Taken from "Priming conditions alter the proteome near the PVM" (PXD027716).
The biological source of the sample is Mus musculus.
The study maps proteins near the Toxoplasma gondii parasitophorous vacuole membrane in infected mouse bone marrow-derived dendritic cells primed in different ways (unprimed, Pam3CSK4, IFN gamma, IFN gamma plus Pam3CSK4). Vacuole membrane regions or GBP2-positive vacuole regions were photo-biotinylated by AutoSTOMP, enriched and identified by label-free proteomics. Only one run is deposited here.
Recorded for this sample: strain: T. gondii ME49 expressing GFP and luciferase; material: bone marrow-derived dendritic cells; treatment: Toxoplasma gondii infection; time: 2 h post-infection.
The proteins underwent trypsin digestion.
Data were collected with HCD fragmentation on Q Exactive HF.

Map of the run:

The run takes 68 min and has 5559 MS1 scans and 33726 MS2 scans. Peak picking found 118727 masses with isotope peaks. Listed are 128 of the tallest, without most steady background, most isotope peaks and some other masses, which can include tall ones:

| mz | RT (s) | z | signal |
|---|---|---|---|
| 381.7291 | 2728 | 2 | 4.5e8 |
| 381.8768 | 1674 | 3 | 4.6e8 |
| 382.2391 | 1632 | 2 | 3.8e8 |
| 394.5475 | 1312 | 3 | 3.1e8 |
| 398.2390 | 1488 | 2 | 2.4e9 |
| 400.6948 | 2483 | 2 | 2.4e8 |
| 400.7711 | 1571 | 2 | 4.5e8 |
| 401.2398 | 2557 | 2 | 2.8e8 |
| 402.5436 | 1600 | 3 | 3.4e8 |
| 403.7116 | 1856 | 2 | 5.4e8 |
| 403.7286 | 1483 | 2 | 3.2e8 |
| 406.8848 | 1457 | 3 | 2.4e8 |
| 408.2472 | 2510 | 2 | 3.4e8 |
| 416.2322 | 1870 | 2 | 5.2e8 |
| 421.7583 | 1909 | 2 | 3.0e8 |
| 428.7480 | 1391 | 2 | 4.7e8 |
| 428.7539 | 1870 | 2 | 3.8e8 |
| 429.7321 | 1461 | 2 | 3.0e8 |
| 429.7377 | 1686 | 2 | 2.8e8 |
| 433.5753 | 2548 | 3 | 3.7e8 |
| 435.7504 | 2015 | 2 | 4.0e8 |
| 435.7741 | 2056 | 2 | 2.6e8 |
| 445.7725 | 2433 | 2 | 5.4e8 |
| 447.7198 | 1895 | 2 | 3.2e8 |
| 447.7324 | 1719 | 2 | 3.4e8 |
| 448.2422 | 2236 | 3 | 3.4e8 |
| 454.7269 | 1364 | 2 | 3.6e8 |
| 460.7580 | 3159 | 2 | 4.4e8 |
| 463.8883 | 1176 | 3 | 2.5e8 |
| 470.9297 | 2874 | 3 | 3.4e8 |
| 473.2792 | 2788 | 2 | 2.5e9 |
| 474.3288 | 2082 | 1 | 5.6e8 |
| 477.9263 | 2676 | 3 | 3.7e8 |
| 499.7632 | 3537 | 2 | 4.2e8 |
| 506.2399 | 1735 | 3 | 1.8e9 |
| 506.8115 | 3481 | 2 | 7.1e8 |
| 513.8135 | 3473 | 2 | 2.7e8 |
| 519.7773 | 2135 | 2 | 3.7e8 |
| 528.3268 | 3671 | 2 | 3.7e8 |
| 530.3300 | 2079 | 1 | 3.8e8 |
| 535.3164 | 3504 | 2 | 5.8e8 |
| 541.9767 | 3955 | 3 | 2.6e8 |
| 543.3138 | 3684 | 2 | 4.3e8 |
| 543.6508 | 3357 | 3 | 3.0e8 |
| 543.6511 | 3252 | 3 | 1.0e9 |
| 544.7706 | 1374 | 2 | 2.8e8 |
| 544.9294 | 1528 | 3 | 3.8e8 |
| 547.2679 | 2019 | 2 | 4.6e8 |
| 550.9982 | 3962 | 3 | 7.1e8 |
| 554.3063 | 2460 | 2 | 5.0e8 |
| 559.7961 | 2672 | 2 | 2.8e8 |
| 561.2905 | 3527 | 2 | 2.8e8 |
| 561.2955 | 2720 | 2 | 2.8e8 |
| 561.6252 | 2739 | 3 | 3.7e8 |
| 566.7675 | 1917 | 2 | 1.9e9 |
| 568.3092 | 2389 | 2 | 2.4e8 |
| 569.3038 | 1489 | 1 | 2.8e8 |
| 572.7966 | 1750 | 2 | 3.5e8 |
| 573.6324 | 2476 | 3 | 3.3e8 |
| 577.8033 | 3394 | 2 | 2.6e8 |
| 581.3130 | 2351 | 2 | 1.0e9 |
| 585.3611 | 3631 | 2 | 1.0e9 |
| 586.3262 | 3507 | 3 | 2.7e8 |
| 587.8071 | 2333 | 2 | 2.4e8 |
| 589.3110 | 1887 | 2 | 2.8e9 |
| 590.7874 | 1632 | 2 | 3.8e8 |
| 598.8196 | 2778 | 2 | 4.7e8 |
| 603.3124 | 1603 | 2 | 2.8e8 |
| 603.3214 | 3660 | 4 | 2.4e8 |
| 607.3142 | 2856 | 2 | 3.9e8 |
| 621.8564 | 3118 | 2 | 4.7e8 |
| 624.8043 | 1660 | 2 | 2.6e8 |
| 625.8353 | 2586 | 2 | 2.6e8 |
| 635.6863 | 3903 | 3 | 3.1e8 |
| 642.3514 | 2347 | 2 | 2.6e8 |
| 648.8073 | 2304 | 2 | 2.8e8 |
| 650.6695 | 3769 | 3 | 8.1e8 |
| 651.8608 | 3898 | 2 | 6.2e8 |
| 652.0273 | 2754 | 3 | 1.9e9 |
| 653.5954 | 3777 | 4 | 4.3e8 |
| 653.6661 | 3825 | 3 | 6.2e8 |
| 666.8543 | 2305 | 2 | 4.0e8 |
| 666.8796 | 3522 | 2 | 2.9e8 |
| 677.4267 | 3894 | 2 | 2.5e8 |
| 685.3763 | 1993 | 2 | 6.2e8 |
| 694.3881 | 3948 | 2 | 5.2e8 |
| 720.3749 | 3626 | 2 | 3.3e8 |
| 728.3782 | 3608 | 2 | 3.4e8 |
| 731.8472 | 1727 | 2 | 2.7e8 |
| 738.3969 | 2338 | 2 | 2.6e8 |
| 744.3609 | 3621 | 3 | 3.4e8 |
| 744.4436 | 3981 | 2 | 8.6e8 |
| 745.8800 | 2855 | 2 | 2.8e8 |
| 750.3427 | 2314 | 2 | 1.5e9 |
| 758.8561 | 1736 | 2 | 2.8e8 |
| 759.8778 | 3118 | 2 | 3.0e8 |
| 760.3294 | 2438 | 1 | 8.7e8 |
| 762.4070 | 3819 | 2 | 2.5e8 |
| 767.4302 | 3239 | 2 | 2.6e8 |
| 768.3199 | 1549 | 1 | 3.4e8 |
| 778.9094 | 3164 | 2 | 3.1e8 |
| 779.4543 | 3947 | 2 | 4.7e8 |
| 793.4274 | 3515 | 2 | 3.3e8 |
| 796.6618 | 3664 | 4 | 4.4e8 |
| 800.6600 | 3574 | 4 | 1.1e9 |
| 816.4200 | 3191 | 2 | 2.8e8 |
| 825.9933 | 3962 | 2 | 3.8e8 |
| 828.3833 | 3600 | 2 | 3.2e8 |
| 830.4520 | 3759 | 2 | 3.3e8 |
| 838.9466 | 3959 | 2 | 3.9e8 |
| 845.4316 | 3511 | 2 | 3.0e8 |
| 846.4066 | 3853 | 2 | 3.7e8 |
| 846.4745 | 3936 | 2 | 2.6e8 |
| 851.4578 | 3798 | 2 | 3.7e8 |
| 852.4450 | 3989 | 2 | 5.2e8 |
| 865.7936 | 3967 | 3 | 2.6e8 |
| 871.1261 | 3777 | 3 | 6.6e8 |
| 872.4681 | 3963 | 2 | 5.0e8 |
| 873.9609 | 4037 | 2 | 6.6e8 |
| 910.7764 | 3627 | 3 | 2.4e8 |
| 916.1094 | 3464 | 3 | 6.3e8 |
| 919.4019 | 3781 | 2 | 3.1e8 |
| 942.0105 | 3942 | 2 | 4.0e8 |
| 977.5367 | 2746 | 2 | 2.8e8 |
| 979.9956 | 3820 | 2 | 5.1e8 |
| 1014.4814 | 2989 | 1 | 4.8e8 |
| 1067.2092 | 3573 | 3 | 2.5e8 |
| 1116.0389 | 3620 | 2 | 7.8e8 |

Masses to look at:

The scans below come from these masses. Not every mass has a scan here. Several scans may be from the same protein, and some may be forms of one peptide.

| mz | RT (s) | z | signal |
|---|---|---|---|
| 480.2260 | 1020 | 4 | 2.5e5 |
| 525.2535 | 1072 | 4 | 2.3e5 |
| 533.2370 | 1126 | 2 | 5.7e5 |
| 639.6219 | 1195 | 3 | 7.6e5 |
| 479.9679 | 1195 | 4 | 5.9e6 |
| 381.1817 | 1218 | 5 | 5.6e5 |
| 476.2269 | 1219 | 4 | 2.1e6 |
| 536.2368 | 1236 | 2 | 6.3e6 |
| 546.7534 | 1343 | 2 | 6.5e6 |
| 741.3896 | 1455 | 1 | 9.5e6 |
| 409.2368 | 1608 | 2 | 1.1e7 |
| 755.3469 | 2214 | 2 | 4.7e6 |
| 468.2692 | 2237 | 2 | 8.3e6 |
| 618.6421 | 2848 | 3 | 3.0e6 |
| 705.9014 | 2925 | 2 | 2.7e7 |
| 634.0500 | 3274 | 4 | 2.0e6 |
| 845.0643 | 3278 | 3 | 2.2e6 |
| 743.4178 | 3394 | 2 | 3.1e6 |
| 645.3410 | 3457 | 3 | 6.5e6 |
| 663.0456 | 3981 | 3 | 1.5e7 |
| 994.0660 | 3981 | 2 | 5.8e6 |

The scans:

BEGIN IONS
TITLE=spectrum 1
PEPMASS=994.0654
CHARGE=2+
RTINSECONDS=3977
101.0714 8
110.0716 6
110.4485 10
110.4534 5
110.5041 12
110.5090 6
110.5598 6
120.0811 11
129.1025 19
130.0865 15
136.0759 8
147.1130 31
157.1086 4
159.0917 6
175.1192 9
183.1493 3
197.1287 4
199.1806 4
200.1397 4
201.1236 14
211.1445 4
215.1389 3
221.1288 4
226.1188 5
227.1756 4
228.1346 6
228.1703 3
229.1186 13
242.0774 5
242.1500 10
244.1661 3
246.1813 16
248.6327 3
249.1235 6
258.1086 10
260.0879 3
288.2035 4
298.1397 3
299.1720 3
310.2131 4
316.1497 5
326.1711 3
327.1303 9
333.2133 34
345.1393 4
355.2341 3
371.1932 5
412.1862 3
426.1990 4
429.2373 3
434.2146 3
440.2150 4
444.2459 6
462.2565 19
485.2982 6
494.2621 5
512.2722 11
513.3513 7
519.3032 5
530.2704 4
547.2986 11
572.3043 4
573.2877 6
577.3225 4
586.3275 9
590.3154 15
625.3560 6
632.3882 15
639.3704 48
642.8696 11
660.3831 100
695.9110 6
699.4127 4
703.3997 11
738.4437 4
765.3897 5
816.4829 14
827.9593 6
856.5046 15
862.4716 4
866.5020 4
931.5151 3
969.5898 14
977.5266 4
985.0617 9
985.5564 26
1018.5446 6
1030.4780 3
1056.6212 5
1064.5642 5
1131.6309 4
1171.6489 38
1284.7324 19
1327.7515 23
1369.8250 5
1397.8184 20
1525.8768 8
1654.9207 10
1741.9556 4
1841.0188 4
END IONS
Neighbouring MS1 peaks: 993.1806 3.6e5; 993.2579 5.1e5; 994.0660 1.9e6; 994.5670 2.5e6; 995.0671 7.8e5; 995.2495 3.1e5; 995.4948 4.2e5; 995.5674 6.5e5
Best hit: RYNIIPVLSDILQESVK
How sure: 99%
Close rivals: n/a
Protein: V-type proton ATPase subunit H (Atp6v1h, Q8BVE3)
Assigned peaks: y1 147.1130 | y2 246.1813 | y3 333.2133 | y4 462.2565 | y5 590.3154 | y6 703.3997 | y7 816.4829 | y8 931.5151 | y9 1018.5446 | y10 1131.6309 | y12 1327.7515 | b3 434.2146 | b4 547.2986 | b5 660.3831 | b7 856.5046 | b8 969.5898 | b8 2+ 485.2982 | b9 1056.6212 | b10 1171.6489 | b10 2+ 586.3275 | b11 1284.7324 | b11 2+ 642.8696 | b12 1397.8184 | b12 2+ 699.4127 | b13 1525.8768 | b14 1654.9207 | b14 2+ 827.9593 | b15 1741.9556 | b16 1841.0188 | y1-H2O 129.1025 | y1-NH3 130.0865 | y2-H2O 228.1703 | y4-H2O 444.2459 | y5-H2O 572.3043 | y5-NH3 573.2877 | b4-NH3 530.2704 | b10-H2O 2+ 577.3225 | b15-H2O 2+ 862.4716 | a4 519.3032 | a5 632.3882 | a12 1369.8250 | parent-H2O 2+ 985.0617 | parent-NH3 2+ 985.5564 | internal-IP-CO 183.1493 | internal-PV 197.1287 | internal-II-CO 199.1806 | internal-NI-CO 200.1397 | internal-LS 201.1236 | internal-IP 211.1445 | internal-II 227.1756 | internal-NI 228.1346 | internal-DI 229.1186 | internal-LQ 242.1500 | internal-QE 258.1086 | internal-LSD-H2O 298.1397 | internal-IPV 310.2131 | internal-LSD 316.1497 | internal-QES-H2O 327.1303 | internal-QES 345.1393 | internal-ILQ 355.2341 | internal-LQE 371.1932 | internal-LSDI 429.2373 | internal-PVLSD 512.2722 | internal-PVLSDI 625.3560 | Q immonium 101.0714 | Y immonium 136.0759

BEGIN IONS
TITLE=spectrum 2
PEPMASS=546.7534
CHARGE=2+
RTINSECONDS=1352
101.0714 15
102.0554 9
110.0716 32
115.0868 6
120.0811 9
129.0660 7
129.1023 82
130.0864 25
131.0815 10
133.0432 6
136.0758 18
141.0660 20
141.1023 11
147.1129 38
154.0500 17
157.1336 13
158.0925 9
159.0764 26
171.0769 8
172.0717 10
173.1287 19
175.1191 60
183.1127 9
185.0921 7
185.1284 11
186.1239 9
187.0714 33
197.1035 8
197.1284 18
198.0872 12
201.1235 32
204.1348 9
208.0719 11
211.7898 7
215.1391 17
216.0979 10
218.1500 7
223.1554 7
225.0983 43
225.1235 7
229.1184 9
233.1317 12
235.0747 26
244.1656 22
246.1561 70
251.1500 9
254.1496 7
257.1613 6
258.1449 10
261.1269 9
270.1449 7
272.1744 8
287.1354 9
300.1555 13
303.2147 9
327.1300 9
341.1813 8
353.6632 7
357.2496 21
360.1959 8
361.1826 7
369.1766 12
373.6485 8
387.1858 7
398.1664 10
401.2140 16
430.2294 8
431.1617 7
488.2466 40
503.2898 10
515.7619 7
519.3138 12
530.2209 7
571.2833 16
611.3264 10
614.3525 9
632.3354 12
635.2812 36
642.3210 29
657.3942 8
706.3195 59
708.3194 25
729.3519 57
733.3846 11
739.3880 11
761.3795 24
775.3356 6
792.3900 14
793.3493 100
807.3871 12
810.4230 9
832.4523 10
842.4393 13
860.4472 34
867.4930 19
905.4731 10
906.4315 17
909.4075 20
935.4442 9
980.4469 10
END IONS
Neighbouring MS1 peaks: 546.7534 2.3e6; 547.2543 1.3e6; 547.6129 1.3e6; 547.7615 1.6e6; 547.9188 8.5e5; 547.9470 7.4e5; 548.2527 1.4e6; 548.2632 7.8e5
Best hit: ADLSAM[Oxidation]SPER
How sure: 99%
Close rivals: n/a
Protein: R86 (Serpinb9b, Q9DAV6)
Assigned peaks: y1 175.1191 | y3 401.2140 | y4 488.2466 | y5 635.2812 | y6 706.3195 | y6 2+ 353.6632 | y7 793.3493 | y8 906.4315 | b2 187.0714 | b3 300.1555 | b4 387.1858 | y1-NH3 158.0925 | y2-NH3 287.1354 | y5-CH4SO 571.2833 | y6-CH4SO 642.3210 | y7-CH4SO 729.3519 | y7-H2O 775.3356 | y8-CH4SO 842.4393 | b4-H2O 369.1766 | a2 159.0764 | E immonium 102.0554

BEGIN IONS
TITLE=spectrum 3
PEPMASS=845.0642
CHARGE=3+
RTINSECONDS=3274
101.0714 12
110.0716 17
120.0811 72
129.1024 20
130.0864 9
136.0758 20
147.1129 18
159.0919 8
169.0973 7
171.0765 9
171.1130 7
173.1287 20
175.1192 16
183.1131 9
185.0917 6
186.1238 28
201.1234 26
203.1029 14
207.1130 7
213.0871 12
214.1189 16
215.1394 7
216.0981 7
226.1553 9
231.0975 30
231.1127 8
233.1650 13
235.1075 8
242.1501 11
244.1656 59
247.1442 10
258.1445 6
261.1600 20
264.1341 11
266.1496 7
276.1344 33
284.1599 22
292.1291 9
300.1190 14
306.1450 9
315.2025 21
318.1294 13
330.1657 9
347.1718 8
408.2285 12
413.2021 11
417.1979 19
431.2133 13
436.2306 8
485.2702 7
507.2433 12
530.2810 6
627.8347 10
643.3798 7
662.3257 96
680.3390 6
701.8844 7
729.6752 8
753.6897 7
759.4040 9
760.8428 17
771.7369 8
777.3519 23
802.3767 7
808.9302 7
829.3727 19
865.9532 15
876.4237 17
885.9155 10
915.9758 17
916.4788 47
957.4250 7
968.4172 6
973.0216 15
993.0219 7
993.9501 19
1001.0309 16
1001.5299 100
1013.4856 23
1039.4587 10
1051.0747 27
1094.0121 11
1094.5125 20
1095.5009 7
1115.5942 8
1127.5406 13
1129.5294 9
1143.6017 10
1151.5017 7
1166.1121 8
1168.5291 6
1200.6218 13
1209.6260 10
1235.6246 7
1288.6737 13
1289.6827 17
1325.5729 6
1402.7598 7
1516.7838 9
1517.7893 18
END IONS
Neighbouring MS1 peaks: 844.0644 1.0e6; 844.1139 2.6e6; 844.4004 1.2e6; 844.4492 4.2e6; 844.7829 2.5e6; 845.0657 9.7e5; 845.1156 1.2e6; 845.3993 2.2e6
Best hit: GAFASLSELHC[Trioxidation]DKLHVDPENFR
How sure: 85%
Close rivals: n/a
Protein: Hemoglobin fetal subunit beta (P02081, Bos taurus) (or a close relative), a common contaminant
Assigned peaks: y1 175.1192 | y3 436.2306 | y5 662.3257 | y6 777.3519 | y7 876.4237 | y8 2+ 507.2433 | y10 2+ 627.8347 | y14 2+ 885.9155 | y16 2+ 993.9501 | y18 2+ 1094.0121 | y19 2+ 1129.5294 | y20 3+ 802.3767 | b3 276.1344 | b4 347.1718 | a2 101.0714 | internal-FAS 306.1450 | internal-LSE 330.1657 | internal-SLSE 417.1979 | H immonium 110.0716 | F immonium 120.0811 | y18 2+ isotope 1094.5125

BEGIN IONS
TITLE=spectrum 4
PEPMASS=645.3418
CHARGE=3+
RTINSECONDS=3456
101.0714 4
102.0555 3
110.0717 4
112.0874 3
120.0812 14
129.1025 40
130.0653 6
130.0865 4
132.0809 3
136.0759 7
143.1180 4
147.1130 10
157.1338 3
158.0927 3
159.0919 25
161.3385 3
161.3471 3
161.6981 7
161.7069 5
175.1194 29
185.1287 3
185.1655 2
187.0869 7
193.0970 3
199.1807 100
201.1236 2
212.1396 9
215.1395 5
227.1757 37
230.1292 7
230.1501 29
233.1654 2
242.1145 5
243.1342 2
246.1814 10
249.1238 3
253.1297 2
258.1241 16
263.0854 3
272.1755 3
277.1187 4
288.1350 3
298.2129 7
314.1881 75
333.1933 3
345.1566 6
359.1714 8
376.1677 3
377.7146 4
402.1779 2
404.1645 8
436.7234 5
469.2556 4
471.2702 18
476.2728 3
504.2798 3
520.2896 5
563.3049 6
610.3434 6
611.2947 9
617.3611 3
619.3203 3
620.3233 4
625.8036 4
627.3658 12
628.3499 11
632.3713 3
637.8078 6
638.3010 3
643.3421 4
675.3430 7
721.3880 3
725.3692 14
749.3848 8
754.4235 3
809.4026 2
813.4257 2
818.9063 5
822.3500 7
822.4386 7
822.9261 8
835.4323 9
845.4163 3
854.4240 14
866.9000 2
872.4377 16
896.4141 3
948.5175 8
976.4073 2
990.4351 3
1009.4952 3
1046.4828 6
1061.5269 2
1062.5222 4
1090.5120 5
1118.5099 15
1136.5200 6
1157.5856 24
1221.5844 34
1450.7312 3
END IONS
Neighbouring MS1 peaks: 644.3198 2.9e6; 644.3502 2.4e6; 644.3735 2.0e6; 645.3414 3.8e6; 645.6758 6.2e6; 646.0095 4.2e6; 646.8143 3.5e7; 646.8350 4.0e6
Best hit: LIAWTKPDIM[Oxidation]WSTEVK
How sure: 99%
Close rivals: n/a
Protein: R86 (Serpinb9b, Q9DAV6)
Assigned peaks: y1 147.1130 | y2 246.1814 | y4 476.2728 | y5 563.3049 | y6 749.3848 | y7 896.4141 | y8 1009.4952 | y10 1221.5844 | y10 2+ 611.2947 | y11 2+ 675.3430 | y12 1450.7312 | y13 2+ 818.9063 | y14 2+ 854.4240 | b2 227.1757 | b3 298.2129 | y1-H2O 129.1025 | y1-NH3 130.0865 | y4-NH3 2+ 230.1292 | y10-CH4SO 1157.5856 | y11-CH4SO 2+ 643.3421 | y14-H2O 2+ 845.4163 | a2 199.1807 | internal-AWT 359.1714 | E immonium 102.0555 | W immonium 159.0919

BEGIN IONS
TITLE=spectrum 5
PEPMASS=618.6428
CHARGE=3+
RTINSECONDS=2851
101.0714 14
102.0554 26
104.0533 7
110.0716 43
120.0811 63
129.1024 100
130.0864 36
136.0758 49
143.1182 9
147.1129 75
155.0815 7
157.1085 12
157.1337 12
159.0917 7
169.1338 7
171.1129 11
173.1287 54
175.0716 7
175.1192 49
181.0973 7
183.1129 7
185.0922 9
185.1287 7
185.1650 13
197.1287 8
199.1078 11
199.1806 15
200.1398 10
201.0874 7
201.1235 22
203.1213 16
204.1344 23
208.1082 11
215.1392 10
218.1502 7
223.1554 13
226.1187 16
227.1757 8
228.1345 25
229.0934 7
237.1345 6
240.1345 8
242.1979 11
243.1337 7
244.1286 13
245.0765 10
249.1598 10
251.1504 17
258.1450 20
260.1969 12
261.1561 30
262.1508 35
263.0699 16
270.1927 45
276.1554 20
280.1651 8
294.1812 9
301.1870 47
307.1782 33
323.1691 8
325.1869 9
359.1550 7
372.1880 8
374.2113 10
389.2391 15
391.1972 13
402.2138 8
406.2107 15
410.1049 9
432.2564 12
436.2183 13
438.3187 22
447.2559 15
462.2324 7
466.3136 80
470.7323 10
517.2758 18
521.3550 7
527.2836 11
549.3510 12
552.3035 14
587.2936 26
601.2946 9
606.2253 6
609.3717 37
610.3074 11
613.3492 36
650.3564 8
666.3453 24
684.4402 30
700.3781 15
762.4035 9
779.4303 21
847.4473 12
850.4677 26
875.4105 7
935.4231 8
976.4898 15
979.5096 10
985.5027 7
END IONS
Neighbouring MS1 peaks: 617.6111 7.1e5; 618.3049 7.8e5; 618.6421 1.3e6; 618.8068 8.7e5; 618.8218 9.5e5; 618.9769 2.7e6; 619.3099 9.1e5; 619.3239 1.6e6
Best hit: RLPVM[Oxidation]M[Oxidation]DEALNYLEK
How sure: 99%
Close rivals: n/a
Protein: Dolichyl-phosphate beta-glucosyltransferase (Alg5, Q9DB25)
Assigned peaks: y1 147.1129 | y2 276.1554 | y3 389.2391 | y4 552.3035 | y5 666.3453 | y6 779.4303 | y7 850.4677 | y8 979.5096 | b2 270.1927 | b4 466.3136 | b5 613.3492 | b5 2+ 307.1782 | b7 875.4105 | y1-H2O 129.1024 | y1-NH3 130.0864 | y2-H2O 258.1450 | y6-NH3 762.4035 | b3-H2O 2+ 175.1192 | b5-CH4SO 549.3510 | a2 242.1979 | a4 438.3187 | internal-LNY 391.1972 | internal-M[Oxidation]M[Oxidation]D 410.1049 | internal-ALNY 462.2324 | internal-PVM[Oxidation]M[Oxidation]D 606.2253 | E immonium 102.0554 | M immonium 104.0533 | Y immonium 136.0758
Probably mixed in: RAPFDLFENK [z=2] - y2 261.1561 | b5 587.2936 | b6 700.3781 | b7 847.4473 | b8 976.4898

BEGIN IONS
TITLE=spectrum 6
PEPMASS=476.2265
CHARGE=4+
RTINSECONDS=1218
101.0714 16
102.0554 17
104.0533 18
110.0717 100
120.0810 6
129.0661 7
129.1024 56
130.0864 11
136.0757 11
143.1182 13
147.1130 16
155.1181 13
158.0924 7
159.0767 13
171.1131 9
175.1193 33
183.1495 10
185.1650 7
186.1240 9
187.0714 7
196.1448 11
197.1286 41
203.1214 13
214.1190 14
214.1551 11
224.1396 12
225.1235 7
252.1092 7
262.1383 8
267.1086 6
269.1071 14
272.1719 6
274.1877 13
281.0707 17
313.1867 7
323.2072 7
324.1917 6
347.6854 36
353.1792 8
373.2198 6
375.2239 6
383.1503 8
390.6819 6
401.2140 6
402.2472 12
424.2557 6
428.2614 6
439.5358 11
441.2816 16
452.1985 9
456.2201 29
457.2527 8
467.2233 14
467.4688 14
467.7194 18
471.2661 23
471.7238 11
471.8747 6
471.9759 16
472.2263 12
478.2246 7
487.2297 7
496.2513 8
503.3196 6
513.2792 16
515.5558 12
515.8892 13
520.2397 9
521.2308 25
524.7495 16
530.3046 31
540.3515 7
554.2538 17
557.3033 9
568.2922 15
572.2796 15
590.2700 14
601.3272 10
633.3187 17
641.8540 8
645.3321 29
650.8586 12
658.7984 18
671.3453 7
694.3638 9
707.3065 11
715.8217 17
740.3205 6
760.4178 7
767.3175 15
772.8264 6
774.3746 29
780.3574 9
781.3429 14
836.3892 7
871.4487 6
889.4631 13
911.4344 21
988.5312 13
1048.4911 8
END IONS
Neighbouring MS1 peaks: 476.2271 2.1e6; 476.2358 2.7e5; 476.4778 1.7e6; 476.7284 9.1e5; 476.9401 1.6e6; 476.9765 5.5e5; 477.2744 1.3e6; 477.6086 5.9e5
Best hit: QLVMNHMHHEDQQVR
How sure: 99%
Close rivals: n/a
Protein: V-type proton ATPase subunit H (Atp6v1h, Q8BVE3)
Assigned peaks: y1 175.1193 | y2 274.1877 | y3 402.2472 | y4 530.3046 | y5 645.3321 | y6 774.3746 | y7 911.4344 | y7 2+ 456.2201 | y8 1048.4911 | y8 2+ 524.7495 | y9 2+ 590.2700 | y10 2+ 658.7984 | y10 3+ 439.5358 | y11 2+ 715.8217 | y12 2+ 781.3429 | y12 3+ 521.2308 | y13 3+ 554.2538 | y1-NH3 158.0924 | y4-NH3 513.2792 | y11-NH3 2+ 707.3065 | y12-NH3 2+ 772.8264 | b2-H2O 224.1396 | b2-NH3 225.1235 | b3-H2O 323.2072 | b3-NH3 324.1917 | b5-H2O 568.2922 | b6-H2O 2+ 353.1792 | b7-H2O 836.3892 | b8-H2O 2+ 487.2297 | a1 101.0714 | a2 214.1551 | parent-H2O 4+ 471.7238 | parent-NH3 4+ 471.9759 | internal-NH 252.1092 | internal-HE 267.1086 | internal-HM 269.1071 | internal-MNH 383.1503 | E immonium 102.0554 | M immonium 104.0533 | H immonium 110.0717 | parent-NH3 4+ isotope 472.2263
Probably mixed in: KVNVVEQEKIDK [z=3] - y1 147.1130 | y2 262.1383 | y3 375.2239 | b4 441.2816 | y4 503.3196 | b5 540.3515 | y6 760.4178 | y7 889.4631 | y8 988.5312

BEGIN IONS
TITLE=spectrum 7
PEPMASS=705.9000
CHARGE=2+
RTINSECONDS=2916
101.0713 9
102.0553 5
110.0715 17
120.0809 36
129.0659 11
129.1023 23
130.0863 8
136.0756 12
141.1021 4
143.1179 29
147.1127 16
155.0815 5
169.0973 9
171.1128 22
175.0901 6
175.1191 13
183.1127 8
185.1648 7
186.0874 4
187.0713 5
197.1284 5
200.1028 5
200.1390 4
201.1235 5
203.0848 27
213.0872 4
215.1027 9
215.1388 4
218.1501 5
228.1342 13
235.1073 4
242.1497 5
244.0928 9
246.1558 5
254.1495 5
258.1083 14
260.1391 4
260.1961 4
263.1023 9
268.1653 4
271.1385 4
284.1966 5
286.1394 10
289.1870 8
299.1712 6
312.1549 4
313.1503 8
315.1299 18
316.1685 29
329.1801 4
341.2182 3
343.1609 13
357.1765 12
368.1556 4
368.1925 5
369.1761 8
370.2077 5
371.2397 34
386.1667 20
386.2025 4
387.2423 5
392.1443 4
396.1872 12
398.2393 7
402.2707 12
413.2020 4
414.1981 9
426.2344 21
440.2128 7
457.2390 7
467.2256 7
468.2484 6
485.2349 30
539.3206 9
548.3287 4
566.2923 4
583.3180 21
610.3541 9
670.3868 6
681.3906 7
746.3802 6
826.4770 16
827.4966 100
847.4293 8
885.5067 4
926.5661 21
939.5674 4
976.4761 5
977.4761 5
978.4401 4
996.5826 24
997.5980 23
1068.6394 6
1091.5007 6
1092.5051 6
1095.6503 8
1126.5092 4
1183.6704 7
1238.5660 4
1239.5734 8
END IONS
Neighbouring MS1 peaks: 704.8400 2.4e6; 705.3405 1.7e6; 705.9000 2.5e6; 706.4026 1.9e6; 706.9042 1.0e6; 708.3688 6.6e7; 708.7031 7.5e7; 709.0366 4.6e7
Best hit: GAVDAAVPTNIIAAK
How sure: 99%
Close rivals: n/a
Protein: V-type proton ATPase subunit H (Atp6v1h, Q8BVE3)
Assigned peaks: y1 147.1127 | y2 218.1501 | y3 289.1870 | y4 402.2707 | y8 827.4966 | y9 926.5661 | y10 997.5980 | y11 1068.6394 | y12 1183.6704 | b2 129.0659 | b3 228.1342 | b4 343.1609 | b5 414.1981 | b6 485.2349 | y1-H2O 129.1023 | y1-NH3 130.0863 | y2-NH3 201.1235 | b5-H2O 396.1872 | b6-H2O 467.2256 | b7-H2O 566.2923 | a2 101.0713 | a3 200.1390 | a5 386.2025 | a6 457.2390 | internal-AAV 242.1497 | internal-DAA 258.1083 | internal-AVP 268.1653 | internal-AVD 286.1394 | internal-PTN 313.1503 | internal-TNI 329.1801 | internal-NII 341.2182 | internal-AVDA 357.1765 | internal-PTNI 426.2344 | internal-PTNII 539.3206 | internal-PTNIIA 610.3541
Probably mixed in: AVFDETYPDPVR [z=2] - b2 171.1128 | y1 175.1191 | y3 371.2397 | y5 583.3180 | y6 746.3802 | y7 847.4293 | y8 976.4761 | y9 1091.5007 | y10 1238.5660

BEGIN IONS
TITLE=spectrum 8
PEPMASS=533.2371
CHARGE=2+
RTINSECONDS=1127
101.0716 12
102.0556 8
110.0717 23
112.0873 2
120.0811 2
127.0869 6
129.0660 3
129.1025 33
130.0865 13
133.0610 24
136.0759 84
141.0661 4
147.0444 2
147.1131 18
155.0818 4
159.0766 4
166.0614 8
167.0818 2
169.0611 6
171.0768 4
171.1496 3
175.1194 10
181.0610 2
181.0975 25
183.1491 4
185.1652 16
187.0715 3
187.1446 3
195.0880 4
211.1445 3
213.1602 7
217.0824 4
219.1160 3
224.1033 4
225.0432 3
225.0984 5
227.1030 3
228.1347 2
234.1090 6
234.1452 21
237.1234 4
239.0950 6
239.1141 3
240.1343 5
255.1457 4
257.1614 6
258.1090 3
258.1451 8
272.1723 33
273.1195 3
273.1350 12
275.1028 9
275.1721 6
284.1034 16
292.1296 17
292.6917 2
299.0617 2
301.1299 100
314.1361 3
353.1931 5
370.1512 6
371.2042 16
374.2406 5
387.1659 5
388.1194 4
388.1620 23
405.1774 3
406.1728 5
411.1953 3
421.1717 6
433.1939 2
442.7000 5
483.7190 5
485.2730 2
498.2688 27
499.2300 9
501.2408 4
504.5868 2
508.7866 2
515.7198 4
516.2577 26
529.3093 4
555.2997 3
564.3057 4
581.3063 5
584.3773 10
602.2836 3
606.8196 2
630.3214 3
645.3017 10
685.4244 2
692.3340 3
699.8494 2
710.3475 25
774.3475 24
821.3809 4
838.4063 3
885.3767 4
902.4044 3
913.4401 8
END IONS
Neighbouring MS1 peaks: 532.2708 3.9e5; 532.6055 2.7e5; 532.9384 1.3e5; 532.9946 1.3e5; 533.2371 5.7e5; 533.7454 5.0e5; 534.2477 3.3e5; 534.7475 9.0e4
Best hit: YQEM[Oxidation]PEPR
How sure: 99%
Close rivals: n/a
Protein: Protein FAN (Nsmaf, O35242)
Assigned peaks: y1 175.1194 | y2 272.1723 | y4 498.2688 | y5 645.3017 | y6 774.3475 | y7 902.4044 | b2 292.1296 | b3 421.1717 | y2-NH3 255.1457 | y5-CH4SO 581.3063 | y6-CH4SO 710.3475 | y7-CH4SO 838.4063 | y7-NH3 885.3767 | y7-H2O 2+ 442.7000 | b2-NH3 275.1028 | parent-CH4SO 2+ 501.2408 | Q immonium 101.0716 | E immonium 102.0556 | R-NH3 immonium 112.0873 | Y immonium 136.0759

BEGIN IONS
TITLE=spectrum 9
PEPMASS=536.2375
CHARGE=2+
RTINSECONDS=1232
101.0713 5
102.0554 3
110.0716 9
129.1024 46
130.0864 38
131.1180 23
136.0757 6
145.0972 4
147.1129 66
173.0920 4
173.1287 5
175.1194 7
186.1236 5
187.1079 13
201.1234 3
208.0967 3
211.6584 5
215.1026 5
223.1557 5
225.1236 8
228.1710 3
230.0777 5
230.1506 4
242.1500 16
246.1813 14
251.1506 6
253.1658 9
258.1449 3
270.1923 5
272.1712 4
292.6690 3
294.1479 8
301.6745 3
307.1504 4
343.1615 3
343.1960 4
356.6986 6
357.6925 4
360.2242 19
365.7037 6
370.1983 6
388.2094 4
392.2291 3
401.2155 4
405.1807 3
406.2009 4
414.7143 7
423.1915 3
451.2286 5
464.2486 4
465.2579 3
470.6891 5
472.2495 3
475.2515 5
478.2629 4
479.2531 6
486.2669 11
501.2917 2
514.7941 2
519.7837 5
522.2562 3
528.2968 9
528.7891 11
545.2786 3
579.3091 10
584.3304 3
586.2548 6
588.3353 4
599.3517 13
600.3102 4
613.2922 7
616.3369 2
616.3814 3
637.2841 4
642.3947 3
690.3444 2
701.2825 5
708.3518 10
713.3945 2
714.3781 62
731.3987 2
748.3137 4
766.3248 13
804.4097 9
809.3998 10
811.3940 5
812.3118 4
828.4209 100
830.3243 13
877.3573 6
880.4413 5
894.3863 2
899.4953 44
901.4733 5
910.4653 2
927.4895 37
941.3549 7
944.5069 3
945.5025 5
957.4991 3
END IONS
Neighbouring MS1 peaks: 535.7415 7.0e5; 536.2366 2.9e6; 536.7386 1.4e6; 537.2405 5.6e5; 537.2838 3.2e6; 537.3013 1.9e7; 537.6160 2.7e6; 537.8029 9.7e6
Best hit: LQEDYEM[Oxidation]K
How sure: 99%
Close rivals: n/a
Protein: R86 (Serpinb9b, Q9DAV6)
Assigned peaks: y1 147.1129 | y2 294.1479 | y3 423.1915 | y4 586.2548 | y5 701.2825 | y6 830.3243 | b2 242.1500 | y1-H2O 129.1024 | y1-NH3 130.0864 | y2-CH4SO 230.1506 | y3-H2O 405.1807 | y4-CH4SO 522.2562 | y5-CH4SO 637.2841 | y6-CH4SO 766.3248 | y6-H2O 812.3118 | y7-CH4SO 894.3863 | y7-NH3 941.3549 | y7-H2O 2+ 470.6891 | b2-NH3 225.1236 | a3 343.1960 | Q immonium 101.0713 | E immonium 102.0554 | Y immonium 136.0757

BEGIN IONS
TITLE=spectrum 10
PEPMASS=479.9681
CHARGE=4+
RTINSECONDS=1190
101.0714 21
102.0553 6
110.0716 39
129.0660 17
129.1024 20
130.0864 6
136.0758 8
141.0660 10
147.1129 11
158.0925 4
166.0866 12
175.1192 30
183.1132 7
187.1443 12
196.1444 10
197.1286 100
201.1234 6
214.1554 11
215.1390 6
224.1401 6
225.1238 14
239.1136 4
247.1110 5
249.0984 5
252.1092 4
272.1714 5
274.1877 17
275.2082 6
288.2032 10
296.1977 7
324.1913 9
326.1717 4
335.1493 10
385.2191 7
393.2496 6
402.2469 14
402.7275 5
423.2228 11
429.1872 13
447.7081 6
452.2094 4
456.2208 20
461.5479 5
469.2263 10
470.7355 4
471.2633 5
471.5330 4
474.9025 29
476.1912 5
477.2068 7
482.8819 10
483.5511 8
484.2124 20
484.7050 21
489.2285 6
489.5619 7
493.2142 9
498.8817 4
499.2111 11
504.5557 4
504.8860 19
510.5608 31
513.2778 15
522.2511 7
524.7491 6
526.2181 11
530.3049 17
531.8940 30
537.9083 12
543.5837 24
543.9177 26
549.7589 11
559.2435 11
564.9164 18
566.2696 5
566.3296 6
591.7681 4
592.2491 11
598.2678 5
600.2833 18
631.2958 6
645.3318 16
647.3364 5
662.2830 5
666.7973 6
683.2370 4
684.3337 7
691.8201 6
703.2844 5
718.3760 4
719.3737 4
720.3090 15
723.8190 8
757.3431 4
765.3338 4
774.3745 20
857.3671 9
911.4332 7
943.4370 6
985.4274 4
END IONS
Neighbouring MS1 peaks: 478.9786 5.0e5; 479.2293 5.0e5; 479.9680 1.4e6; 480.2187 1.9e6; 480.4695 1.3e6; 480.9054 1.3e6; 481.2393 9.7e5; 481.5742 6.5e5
Against scan 6, this peptide measures about 14.97 Da heavier. Shared peaks include that scan's y2, y3, y4, y5, y6, y7, y7 2+ and y8 2+.
Best hit: [Gln->pyro-Glu]-QLVM[Oxidation]NHM[Oxidation]HHEDQQVR
How sure: 99%
Close rivals: n/a
Protein: V-type proton ATPase subunit H (Atp6v1h, Q8BVE3)
Assigned peaks: y1 175.1192 | y2 274.1877 | y3 402.2469 | y4 530.3049 | y5 645.3318 | y6 774.3745 | y7 911.4332 | y7 2+ 456.2208 | y8 2+ 524.7491 | y9 2+ 598.2678 | y10 2+ 666.7973 | y11 2+ 723.8190 | y11 3+ 482.8819 | y12 3+ 531.8940 | y13 3+ 564.9164 | y14 4+ 452.2094 | b2 225.1238 | b3 324.1913 | y1-NH3 158.0925 | y3-NH3 385.2191 | y4-NH3 513.2778 | y6-NH3 757.3431 | y7-NH3 2+ 447.7081 | y9-CH4SO 2+ 566.2696 | y11-CH4SO 2+ 691.8201 | a2 197.1286 | a3 296.1977 | Q immonium 101.0714 | E immonium 102.0553 | H immonium 110.0716
Probably mixed in: QLTIQHQQEC[Carbamidomethyl]R [z=3] - y2 335.1493 | y4 592.2491 | y5 720.3090 | y6 857.3671 | y7 985.4274

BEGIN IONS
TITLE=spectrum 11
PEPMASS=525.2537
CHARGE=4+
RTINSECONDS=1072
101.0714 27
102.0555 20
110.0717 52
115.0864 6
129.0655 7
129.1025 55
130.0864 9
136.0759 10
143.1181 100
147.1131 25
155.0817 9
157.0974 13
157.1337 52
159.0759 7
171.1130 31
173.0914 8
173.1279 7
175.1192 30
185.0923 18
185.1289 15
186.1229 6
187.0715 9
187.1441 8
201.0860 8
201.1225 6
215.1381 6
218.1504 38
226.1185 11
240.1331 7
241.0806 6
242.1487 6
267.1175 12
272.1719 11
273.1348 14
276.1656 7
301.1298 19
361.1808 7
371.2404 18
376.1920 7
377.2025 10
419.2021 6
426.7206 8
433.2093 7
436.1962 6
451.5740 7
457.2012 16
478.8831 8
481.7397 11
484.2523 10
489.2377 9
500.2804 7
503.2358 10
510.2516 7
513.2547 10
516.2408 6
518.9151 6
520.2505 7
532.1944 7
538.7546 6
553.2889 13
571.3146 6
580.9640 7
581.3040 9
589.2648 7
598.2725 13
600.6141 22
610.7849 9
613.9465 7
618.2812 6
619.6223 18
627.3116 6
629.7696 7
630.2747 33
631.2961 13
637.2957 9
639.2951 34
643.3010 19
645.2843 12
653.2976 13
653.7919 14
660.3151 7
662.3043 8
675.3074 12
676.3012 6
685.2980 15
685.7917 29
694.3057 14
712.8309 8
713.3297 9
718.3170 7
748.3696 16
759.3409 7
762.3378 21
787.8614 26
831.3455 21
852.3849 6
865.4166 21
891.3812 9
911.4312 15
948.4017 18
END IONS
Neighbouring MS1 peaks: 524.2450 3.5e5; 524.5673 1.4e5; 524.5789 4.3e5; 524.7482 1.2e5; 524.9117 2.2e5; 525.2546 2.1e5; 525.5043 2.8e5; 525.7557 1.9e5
Best hit: no reliable match

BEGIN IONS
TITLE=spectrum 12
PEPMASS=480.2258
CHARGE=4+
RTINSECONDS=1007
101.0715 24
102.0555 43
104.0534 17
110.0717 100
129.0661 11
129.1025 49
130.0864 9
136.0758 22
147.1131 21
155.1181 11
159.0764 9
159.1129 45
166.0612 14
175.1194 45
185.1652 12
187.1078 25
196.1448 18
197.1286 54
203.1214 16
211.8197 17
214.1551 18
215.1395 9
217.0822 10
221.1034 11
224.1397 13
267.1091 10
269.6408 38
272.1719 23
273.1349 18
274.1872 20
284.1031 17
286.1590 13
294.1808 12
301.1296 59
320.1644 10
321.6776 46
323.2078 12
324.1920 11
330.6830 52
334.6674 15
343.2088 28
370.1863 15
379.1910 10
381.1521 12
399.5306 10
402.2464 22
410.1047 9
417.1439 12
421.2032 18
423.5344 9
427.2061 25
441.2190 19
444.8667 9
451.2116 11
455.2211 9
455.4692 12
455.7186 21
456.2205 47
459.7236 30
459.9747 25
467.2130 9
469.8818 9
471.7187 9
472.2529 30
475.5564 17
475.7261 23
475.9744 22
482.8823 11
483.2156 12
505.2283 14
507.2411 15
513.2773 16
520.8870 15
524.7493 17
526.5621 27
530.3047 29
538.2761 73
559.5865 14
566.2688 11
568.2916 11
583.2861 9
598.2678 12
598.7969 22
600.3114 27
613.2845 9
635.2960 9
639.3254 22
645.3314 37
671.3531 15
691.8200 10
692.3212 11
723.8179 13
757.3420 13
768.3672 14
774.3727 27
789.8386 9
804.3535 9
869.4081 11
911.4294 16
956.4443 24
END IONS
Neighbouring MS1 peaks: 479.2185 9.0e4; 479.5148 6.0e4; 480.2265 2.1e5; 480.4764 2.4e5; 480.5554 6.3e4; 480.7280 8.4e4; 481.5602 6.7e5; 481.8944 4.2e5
Against scan 10, this peptide measures about 1.03 Da heavier. Recurring here: that scan's y5, y6, y7, y7 2+, y8 2+, y9 2+, y11 2+ and y11 3+.
Best hit: QLVMNHM[Oxidation]HHEDQQVR
How sure: 99%
Close rivals: n/a
Protein: V-type proton ATPase subunit H (Atp6v1h, Q8BVE3)
Assigned peaks: y1 175.1194 | y2 274.1872 | y3 402.2464 | y4 530.3047 | y5 645.3314 | y6 774.3727 | y7 911.4294 | y7 2+ 456.2205 | y8 2+ 524.7493 | y9 2+ 598.2678 | y10 3+ 444.8667 | y11 2+ 723.8179 | y11 3+ 482.8823 | y12 3+ 526.5621 | y13 3+ 559.5865 | y4-NH3 513.2773 | y6-NH3 757.3420 | y9-CH4SO 2+ 566.2688 | y11-CH4SO 2+ 691.8200 | b2-H2O 224.1397 | b3-H2O 323.2078 | b3-NH3 324.1920 | b5-H2O 568.2916 | a1 101.0715 | a2 214.1551 | parent-H2O 4+ 475.7261 | E immonium 102.0555 | M immonium 104.0534 | H immonium 110.0717 | parent-H2O 4+ isotope 475.9744 | y11 3+ isotope 483.2156 | y11-CH4SO 2+ isotope 692.3212

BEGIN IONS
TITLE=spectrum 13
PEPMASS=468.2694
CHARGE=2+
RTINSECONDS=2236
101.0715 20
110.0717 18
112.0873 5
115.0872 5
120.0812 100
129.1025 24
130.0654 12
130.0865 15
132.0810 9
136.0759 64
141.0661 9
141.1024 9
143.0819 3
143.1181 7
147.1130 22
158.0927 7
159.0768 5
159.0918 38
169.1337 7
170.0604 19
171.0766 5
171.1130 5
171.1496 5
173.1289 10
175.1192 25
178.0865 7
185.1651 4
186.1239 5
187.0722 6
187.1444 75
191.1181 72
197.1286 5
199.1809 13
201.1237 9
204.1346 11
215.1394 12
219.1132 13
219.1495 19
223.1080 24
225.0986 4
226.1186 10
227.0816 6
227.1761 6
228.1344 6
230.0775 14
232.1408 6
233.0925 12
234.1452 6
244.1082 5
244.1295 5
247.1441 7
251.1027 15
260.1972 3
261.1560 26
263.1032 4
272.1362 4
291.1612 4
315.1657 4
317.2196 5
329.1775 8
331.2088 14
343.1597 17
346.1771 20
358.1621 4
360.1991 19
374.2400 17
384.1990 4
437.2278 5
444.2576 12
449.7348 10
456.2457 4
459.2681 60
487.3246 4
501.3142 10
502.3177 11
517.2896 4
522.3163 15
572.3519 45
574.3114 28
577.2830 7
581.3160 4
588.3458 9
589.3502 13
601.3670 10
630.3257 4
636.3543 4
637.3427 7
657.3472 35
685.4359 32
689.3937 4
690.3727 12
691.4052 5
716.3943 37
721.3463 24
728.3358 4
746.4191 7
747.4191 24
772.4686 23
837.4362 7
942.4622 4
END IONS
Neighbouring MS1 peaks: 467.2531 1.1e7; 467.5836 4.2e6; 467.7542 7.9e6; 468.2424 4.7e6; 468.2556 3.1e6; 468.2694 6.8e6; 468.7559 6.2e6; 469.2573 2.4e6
Best hit: YSLIVANR
How sure: 99%
Close rivals: n/a
Protein: R86 (Serpinb9b, Q9DAV6)
Assigned peaks: y1 175.1192 | y3 360.1991 | y4 459.2681 | y5 572.3519 | y6 685.4359 | y7 772.4686 | b2 251.1027 | y1-NH3 158.0927 | y2-NH3 272.1362 | b2-H2O 233.0925 | b3-H2O 346.1771 | a2 223.1080 | R-NH3 immonium 112.0873 | Y immonium 136.0759
Probably mixed in: WGTSGLVGR [z=2] - y2 232.1408 | b2 244.1082 | y3 331.2088 | y5 501.3142 | y6 588.3458 | y7 689.3937 | y8 746.4191

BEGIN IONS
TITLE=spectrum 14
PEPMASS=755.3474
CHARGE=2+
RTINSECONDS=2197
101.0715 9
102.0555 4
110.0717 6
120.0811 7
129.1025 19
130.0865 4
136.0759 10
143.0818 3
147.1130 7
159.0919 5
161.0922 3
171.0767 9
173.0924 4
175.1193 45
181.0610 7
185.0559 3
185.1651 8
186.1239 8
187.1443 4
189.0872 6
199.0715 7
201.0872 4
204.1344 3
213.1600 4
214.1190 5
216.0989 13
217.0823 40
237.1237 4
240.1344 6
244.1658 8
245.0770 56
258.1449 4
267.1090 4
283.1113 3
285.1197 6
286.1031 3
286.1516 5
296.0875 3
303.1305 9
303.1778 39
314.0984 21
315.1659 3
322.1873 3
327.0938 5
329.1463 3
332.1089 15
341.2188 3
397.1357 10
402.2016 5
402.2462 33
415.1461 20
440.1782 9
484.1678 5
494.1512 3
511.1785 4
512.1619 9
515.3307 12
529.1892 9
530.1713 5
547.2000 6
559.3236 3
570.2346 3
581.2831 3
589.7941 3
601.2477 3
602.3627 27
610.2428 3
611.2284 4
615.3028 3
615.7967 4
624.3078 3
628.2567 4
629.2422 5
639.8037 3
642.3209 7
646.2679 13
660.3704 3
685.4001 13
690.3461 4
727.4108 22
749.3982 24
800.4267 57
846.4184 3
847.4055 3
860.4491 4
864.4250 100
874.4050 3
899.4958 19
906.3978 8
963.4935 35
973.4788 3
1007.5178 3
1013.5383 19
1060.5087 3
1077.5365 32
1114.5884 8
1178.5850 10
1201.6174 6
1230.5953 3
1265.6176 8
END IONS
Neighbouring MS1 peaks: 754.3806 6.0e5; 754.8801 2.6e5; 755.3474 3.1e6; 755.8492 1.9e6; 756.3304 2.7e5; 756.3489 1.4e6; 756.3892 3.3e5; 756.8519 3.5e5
Best hit: DESTNVDM[Oxidation]SLVQR
How sure: 99%
Close rivals: n/a
Protein: Annexin A11 (Anxa11, P97384)
Assigned peaks: y1 175.1193 | y2 303.1778 | y3 402.2462 | y4 515.3307 | y5 602.3627 | y6 749.3982 | y7 864.4250 | y8 963.4935 | y9 1077.5365 | y10 1178.5850 | y10 2+ 589.7941 | y11 1265.6176 | b2 245.0770 | b3 332.1089 | b5 547.2000 | b6 646.2679 | y2-NH3 286.1516 | y6-CH4SO 685.4001 | y7-CH4SO 800.4267 | y7-H2O 846.4184 | y7-NH3 847.4055 | y8-CH4SO 899.4958 | y9-CH4SO 1013.5383 | y9-NH3 1060.5087 | y10-CH4SO 1114.5884 | y10-NH3 2+ 581.2831 | y11-CH4SO 1201.6174 | y11-H2O 2+ 624.3078 | b3-H2O 314.0984 | b4-H2O 415.1461 | b5-H2O 529.1892 | b5-NH3 530.1713 | b6-H2O 628.2567 | b6-NH3 629.2422 | a2 217.0823 | internal-ST-CO 161.0922 | internal-ST-H2O 171.0767 | internal-LV-CO 185.1651 | internal-NV-CO 186.1239 | internal-ST 189.0872 | internal-LV 213.1600 | internal-NV 214.1190 | internal-TN 216.0989 | internal-STN-H2O 285.1197 | internal-STN 303.1305 | internal-TNV 315.1659 | internal-NVD 329.1463 | internal-LVQ 341.2188 | internal-STNV 402.2016 | Q immonium 101.0715 | E immonium 102.0555

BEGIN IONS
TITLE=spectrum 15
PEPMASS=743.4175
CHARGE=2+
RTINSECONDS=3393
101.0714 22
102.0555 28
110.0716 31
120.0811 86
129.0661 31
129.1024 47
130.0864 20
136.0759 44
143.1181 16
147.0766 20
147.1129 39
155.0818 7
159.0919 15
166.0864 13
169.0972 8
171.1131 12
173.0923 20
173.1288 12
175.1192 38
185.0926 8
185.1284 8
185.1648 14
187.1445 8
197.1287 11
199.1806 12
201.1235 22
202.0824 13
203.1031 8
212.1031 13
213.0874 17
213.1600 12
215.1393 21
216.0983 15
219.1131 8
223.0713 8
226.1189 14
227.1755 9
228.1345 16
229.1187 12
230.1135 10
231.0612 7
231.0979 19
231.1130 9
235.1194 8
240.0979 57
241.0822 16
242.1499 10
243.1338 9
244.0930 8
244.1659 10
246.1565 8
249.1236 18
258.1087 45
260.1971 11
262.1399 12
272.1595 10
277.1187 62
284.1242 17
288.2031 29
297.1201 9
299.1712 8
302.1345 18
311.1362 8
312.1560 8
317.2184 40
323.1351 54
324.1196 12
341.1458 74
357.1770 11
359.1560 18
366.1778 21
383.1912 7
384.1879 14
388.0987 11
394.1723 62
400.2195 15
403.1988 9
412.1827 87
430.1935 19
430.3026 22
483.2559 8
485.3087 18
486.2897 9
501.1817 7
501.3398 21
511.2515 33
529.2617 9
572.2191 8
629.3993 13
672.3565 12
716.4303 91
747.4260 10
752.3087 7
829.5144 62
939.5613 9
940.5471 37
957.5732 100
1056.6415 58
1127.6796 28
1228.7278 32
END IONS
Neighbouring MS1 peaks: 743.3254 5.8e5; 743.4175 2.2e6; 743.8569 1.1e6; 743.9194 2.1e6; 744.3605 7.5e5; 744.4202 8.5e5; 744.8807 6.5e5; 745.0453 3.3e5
Best hit: EQTAVQISQALGLK
How sure: 99%
Close rivals: n/a
Protein: R86 (Serpinb9b, Q9DAV6)
Assigned peaks: y1 147.1129 | y2 260.1971 | y3 317.2184 | y4 430.3026 | y5 501.3398 | y6 629.3993 | y7 716.4303 | y8 829.5144 | y9 957.5732 | y10 1056.6415 | y11 1127.6796 | y12 1228.7278 | b2 258.1087 | b3 359.1560 | b4 430.1935 | b5 529.2617 | y1-H2O 129.1024 | y1-NH3 130.0864 | y9-H2O 939.5613 | y9-NH3 940.5471 | b2-H2O 240.0979 | b2-NH3 241.0822 | b3-H2O 341.1458 | b4-H2O 412.1827 | b5-H2O 511.2515 | a1 102.0555 | a2 230.1135 | internal-AV-CO 143.1181 | internal-TA-H2O 155.0818 | internal-AV 171.1131 | internal-TA 173.0923 | internal-IS-CO 173.1288 | internal-AL 185.1284 | internal-IS 201.1235 | internal-SQ 216.0983 | internal-VQ 228.1345 | internal-QI 242.1499 | internal-TAV 272.1595 | internal-AVQ 299.1712 | internal-QTAV 400.2195 | Q immonium 101.0714

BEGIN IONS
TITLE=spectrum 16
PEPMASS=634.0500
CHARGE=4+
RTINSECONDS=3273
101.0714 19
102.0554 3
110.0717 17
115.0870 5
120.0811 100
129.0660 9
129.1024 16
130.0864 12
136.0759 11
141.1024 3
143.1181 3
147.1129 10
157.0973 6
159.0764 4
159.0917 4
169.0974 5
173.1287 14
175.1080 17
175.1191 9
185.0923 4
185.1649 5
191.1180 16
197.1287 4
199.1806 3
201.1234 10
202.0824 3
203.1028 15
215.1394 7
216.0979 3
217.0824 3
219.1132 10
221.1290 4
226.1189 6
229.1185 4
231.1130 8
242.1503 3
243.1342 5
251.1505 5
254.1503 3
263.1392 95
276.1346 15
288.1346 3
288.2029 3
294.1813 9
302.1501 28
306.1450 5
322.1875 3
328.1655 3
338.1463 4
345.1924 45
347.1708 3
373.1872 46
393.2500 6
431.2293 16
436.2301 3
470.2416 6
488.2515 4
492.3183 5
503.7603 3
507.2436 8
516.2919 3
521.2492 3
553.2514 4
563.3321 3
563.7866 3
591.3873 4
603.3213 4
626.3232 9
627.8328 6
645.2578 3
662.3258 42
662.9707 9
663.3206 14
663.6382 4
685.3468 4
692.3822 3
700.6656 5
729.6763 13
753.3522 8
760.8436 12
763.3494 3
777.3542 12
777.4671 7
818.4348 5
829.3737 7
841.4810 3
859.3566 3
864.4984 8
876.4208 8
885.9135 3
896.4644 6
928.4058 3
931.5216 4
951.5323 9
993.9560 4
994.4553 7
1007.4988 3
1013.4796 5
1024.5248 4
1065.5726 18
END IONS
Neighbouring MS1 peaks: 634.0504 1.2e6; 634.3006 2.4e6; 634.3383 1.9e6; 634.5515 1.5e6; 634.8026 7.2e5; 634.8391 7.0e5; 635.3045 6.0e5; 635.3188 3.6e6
The same neutral mass as scan 3, at another charge and at about the same time. Shared peaks include that scan's y3, y5, y6, y7, y8 2+, y10 2+, y14 2+ and y16 2+.
Best hit: GAFASLSELHC[Trioxidation]DKLHVDPENFR
How sure: 90%
Close rivals: n/a
Protein: Hemoglobin fetal subunit beta (P02081, Bos taurus) (or a close relative), a common contaminant
Assigned peaks: y1 175.1191 | y2 322.1875 | y3 436.2301 | y5 662.3258 | y6 777.3542 | y7 876.4208 | y8 1013.4796 | y8 2+ 507.2436 | y9 2+ 563.7866 | y10 2+ 627.8328 | y11 2+ 685.3468 | y14 2+ 885.9135 | y16 2+ 993.9560 | y16 3+ 662.9707 | y17 3+ 700.6656 | y18 3+ 729.6763 | y19 3+ 753.3522 | b2 129.0660 | b3 276.1346 | b4 347.1708 | a2 101.0714 | internal-FAS-H2O 288.1346 | internal-FAS 306.1450 | E immonium 102.0554 | H immonium 110.0717 | F immonium 120.0811 | y16 2+ isotope 994.4553

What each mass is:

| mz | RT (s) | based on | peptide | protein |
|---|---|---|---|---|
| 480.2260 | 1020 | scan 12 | QLVMNHM[Oxidation]HHEDQQVR | Atp6v1h |
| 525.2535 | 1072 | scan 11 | not assigned | - |
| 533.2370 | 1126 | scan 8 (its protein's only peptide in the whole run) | YQEM[Oxidation]PEPR | Nsmaf (rests on one peptide) |
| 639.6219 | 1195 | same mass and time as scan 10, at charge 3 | [Gln->pyro-Glu]-QLVM[Oxidation]NHM[Oxidation]HHEDQQVR | Atp6v1h |
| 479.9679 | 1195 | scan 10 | [Gln->pyro-Glu]-QLVM[Oxidation]NHM[Oxidation]HHEDQQVR | Atp6v1h |
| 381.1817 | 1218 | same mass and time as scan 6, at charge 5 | QLVMNHMHHEDQQVR | Atp6v1h |
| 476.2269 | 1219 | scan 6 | QLVMNHMHHEDQQVR | Atp6v1h |
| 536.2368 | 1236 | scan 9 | LQEDYEM[Oxidation]K | Serpinb9b |
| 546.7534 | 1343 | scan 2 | ADLSAM[Oxidation]SPER | Serpinb9b |
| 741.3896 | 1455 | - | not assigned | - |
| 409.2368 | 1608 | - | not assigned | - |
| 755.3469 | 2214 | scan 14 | DESTNVDM[Oxidation]SLVQR | Anxa11 |
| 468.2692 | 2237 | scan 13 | YSLIVANR | Serpinb9b |
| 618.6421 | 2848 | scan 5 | RLPVM[Oxidation]M[Oxidation]DEALNYLEK | Alg5 |
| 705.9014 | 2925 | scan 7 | GAVDAAVPTNIIAAK | Atp6v1h |
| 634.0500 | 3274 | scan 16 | GAFASLSELHC[Trioxidation]DKLHVDPENFR | Hemoglobin fetal subunit beta (P02081) of Bos taurus (or a close relative), a contaminant |
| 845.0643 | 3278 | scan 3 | GAFASLSELHC[Trioxidation]DKLHVDPENFR | Hemoglobin fetal subunit beta (P02081) of Bos taurus (or a close relative), a contaminant |
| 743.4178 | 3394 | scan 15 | EQTAVQISQALGLK | Serpinb9b |
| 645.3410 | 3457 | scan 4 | LIAWTKPDIM[Oxidation]WSTEVK | Serpinb9b |
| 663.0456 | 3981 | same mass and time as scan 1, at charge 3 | RYNIIPVLSDILQESVK | Atp6v1h |
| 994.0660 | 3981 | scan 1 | RYNIIPVLSDILQESVK | Atp6v1h |

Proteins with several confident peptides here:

- Scans 1, 6, 7, 10 and 12: 3 peptides of V-type proton ATPase subunit H (Atp6v1h, Q8BVE3). These scans cover residues 8-22, 262-278 and 435-449 of its 483 residues.
- Scans 2, 4, 9, 13 and 15: 5 peptides of R86 (Serpinb9b, Q9DAV6). These scans cover residues 48-61, 84-91, 251-266, 274-281 and 298-307 of its 377 residues.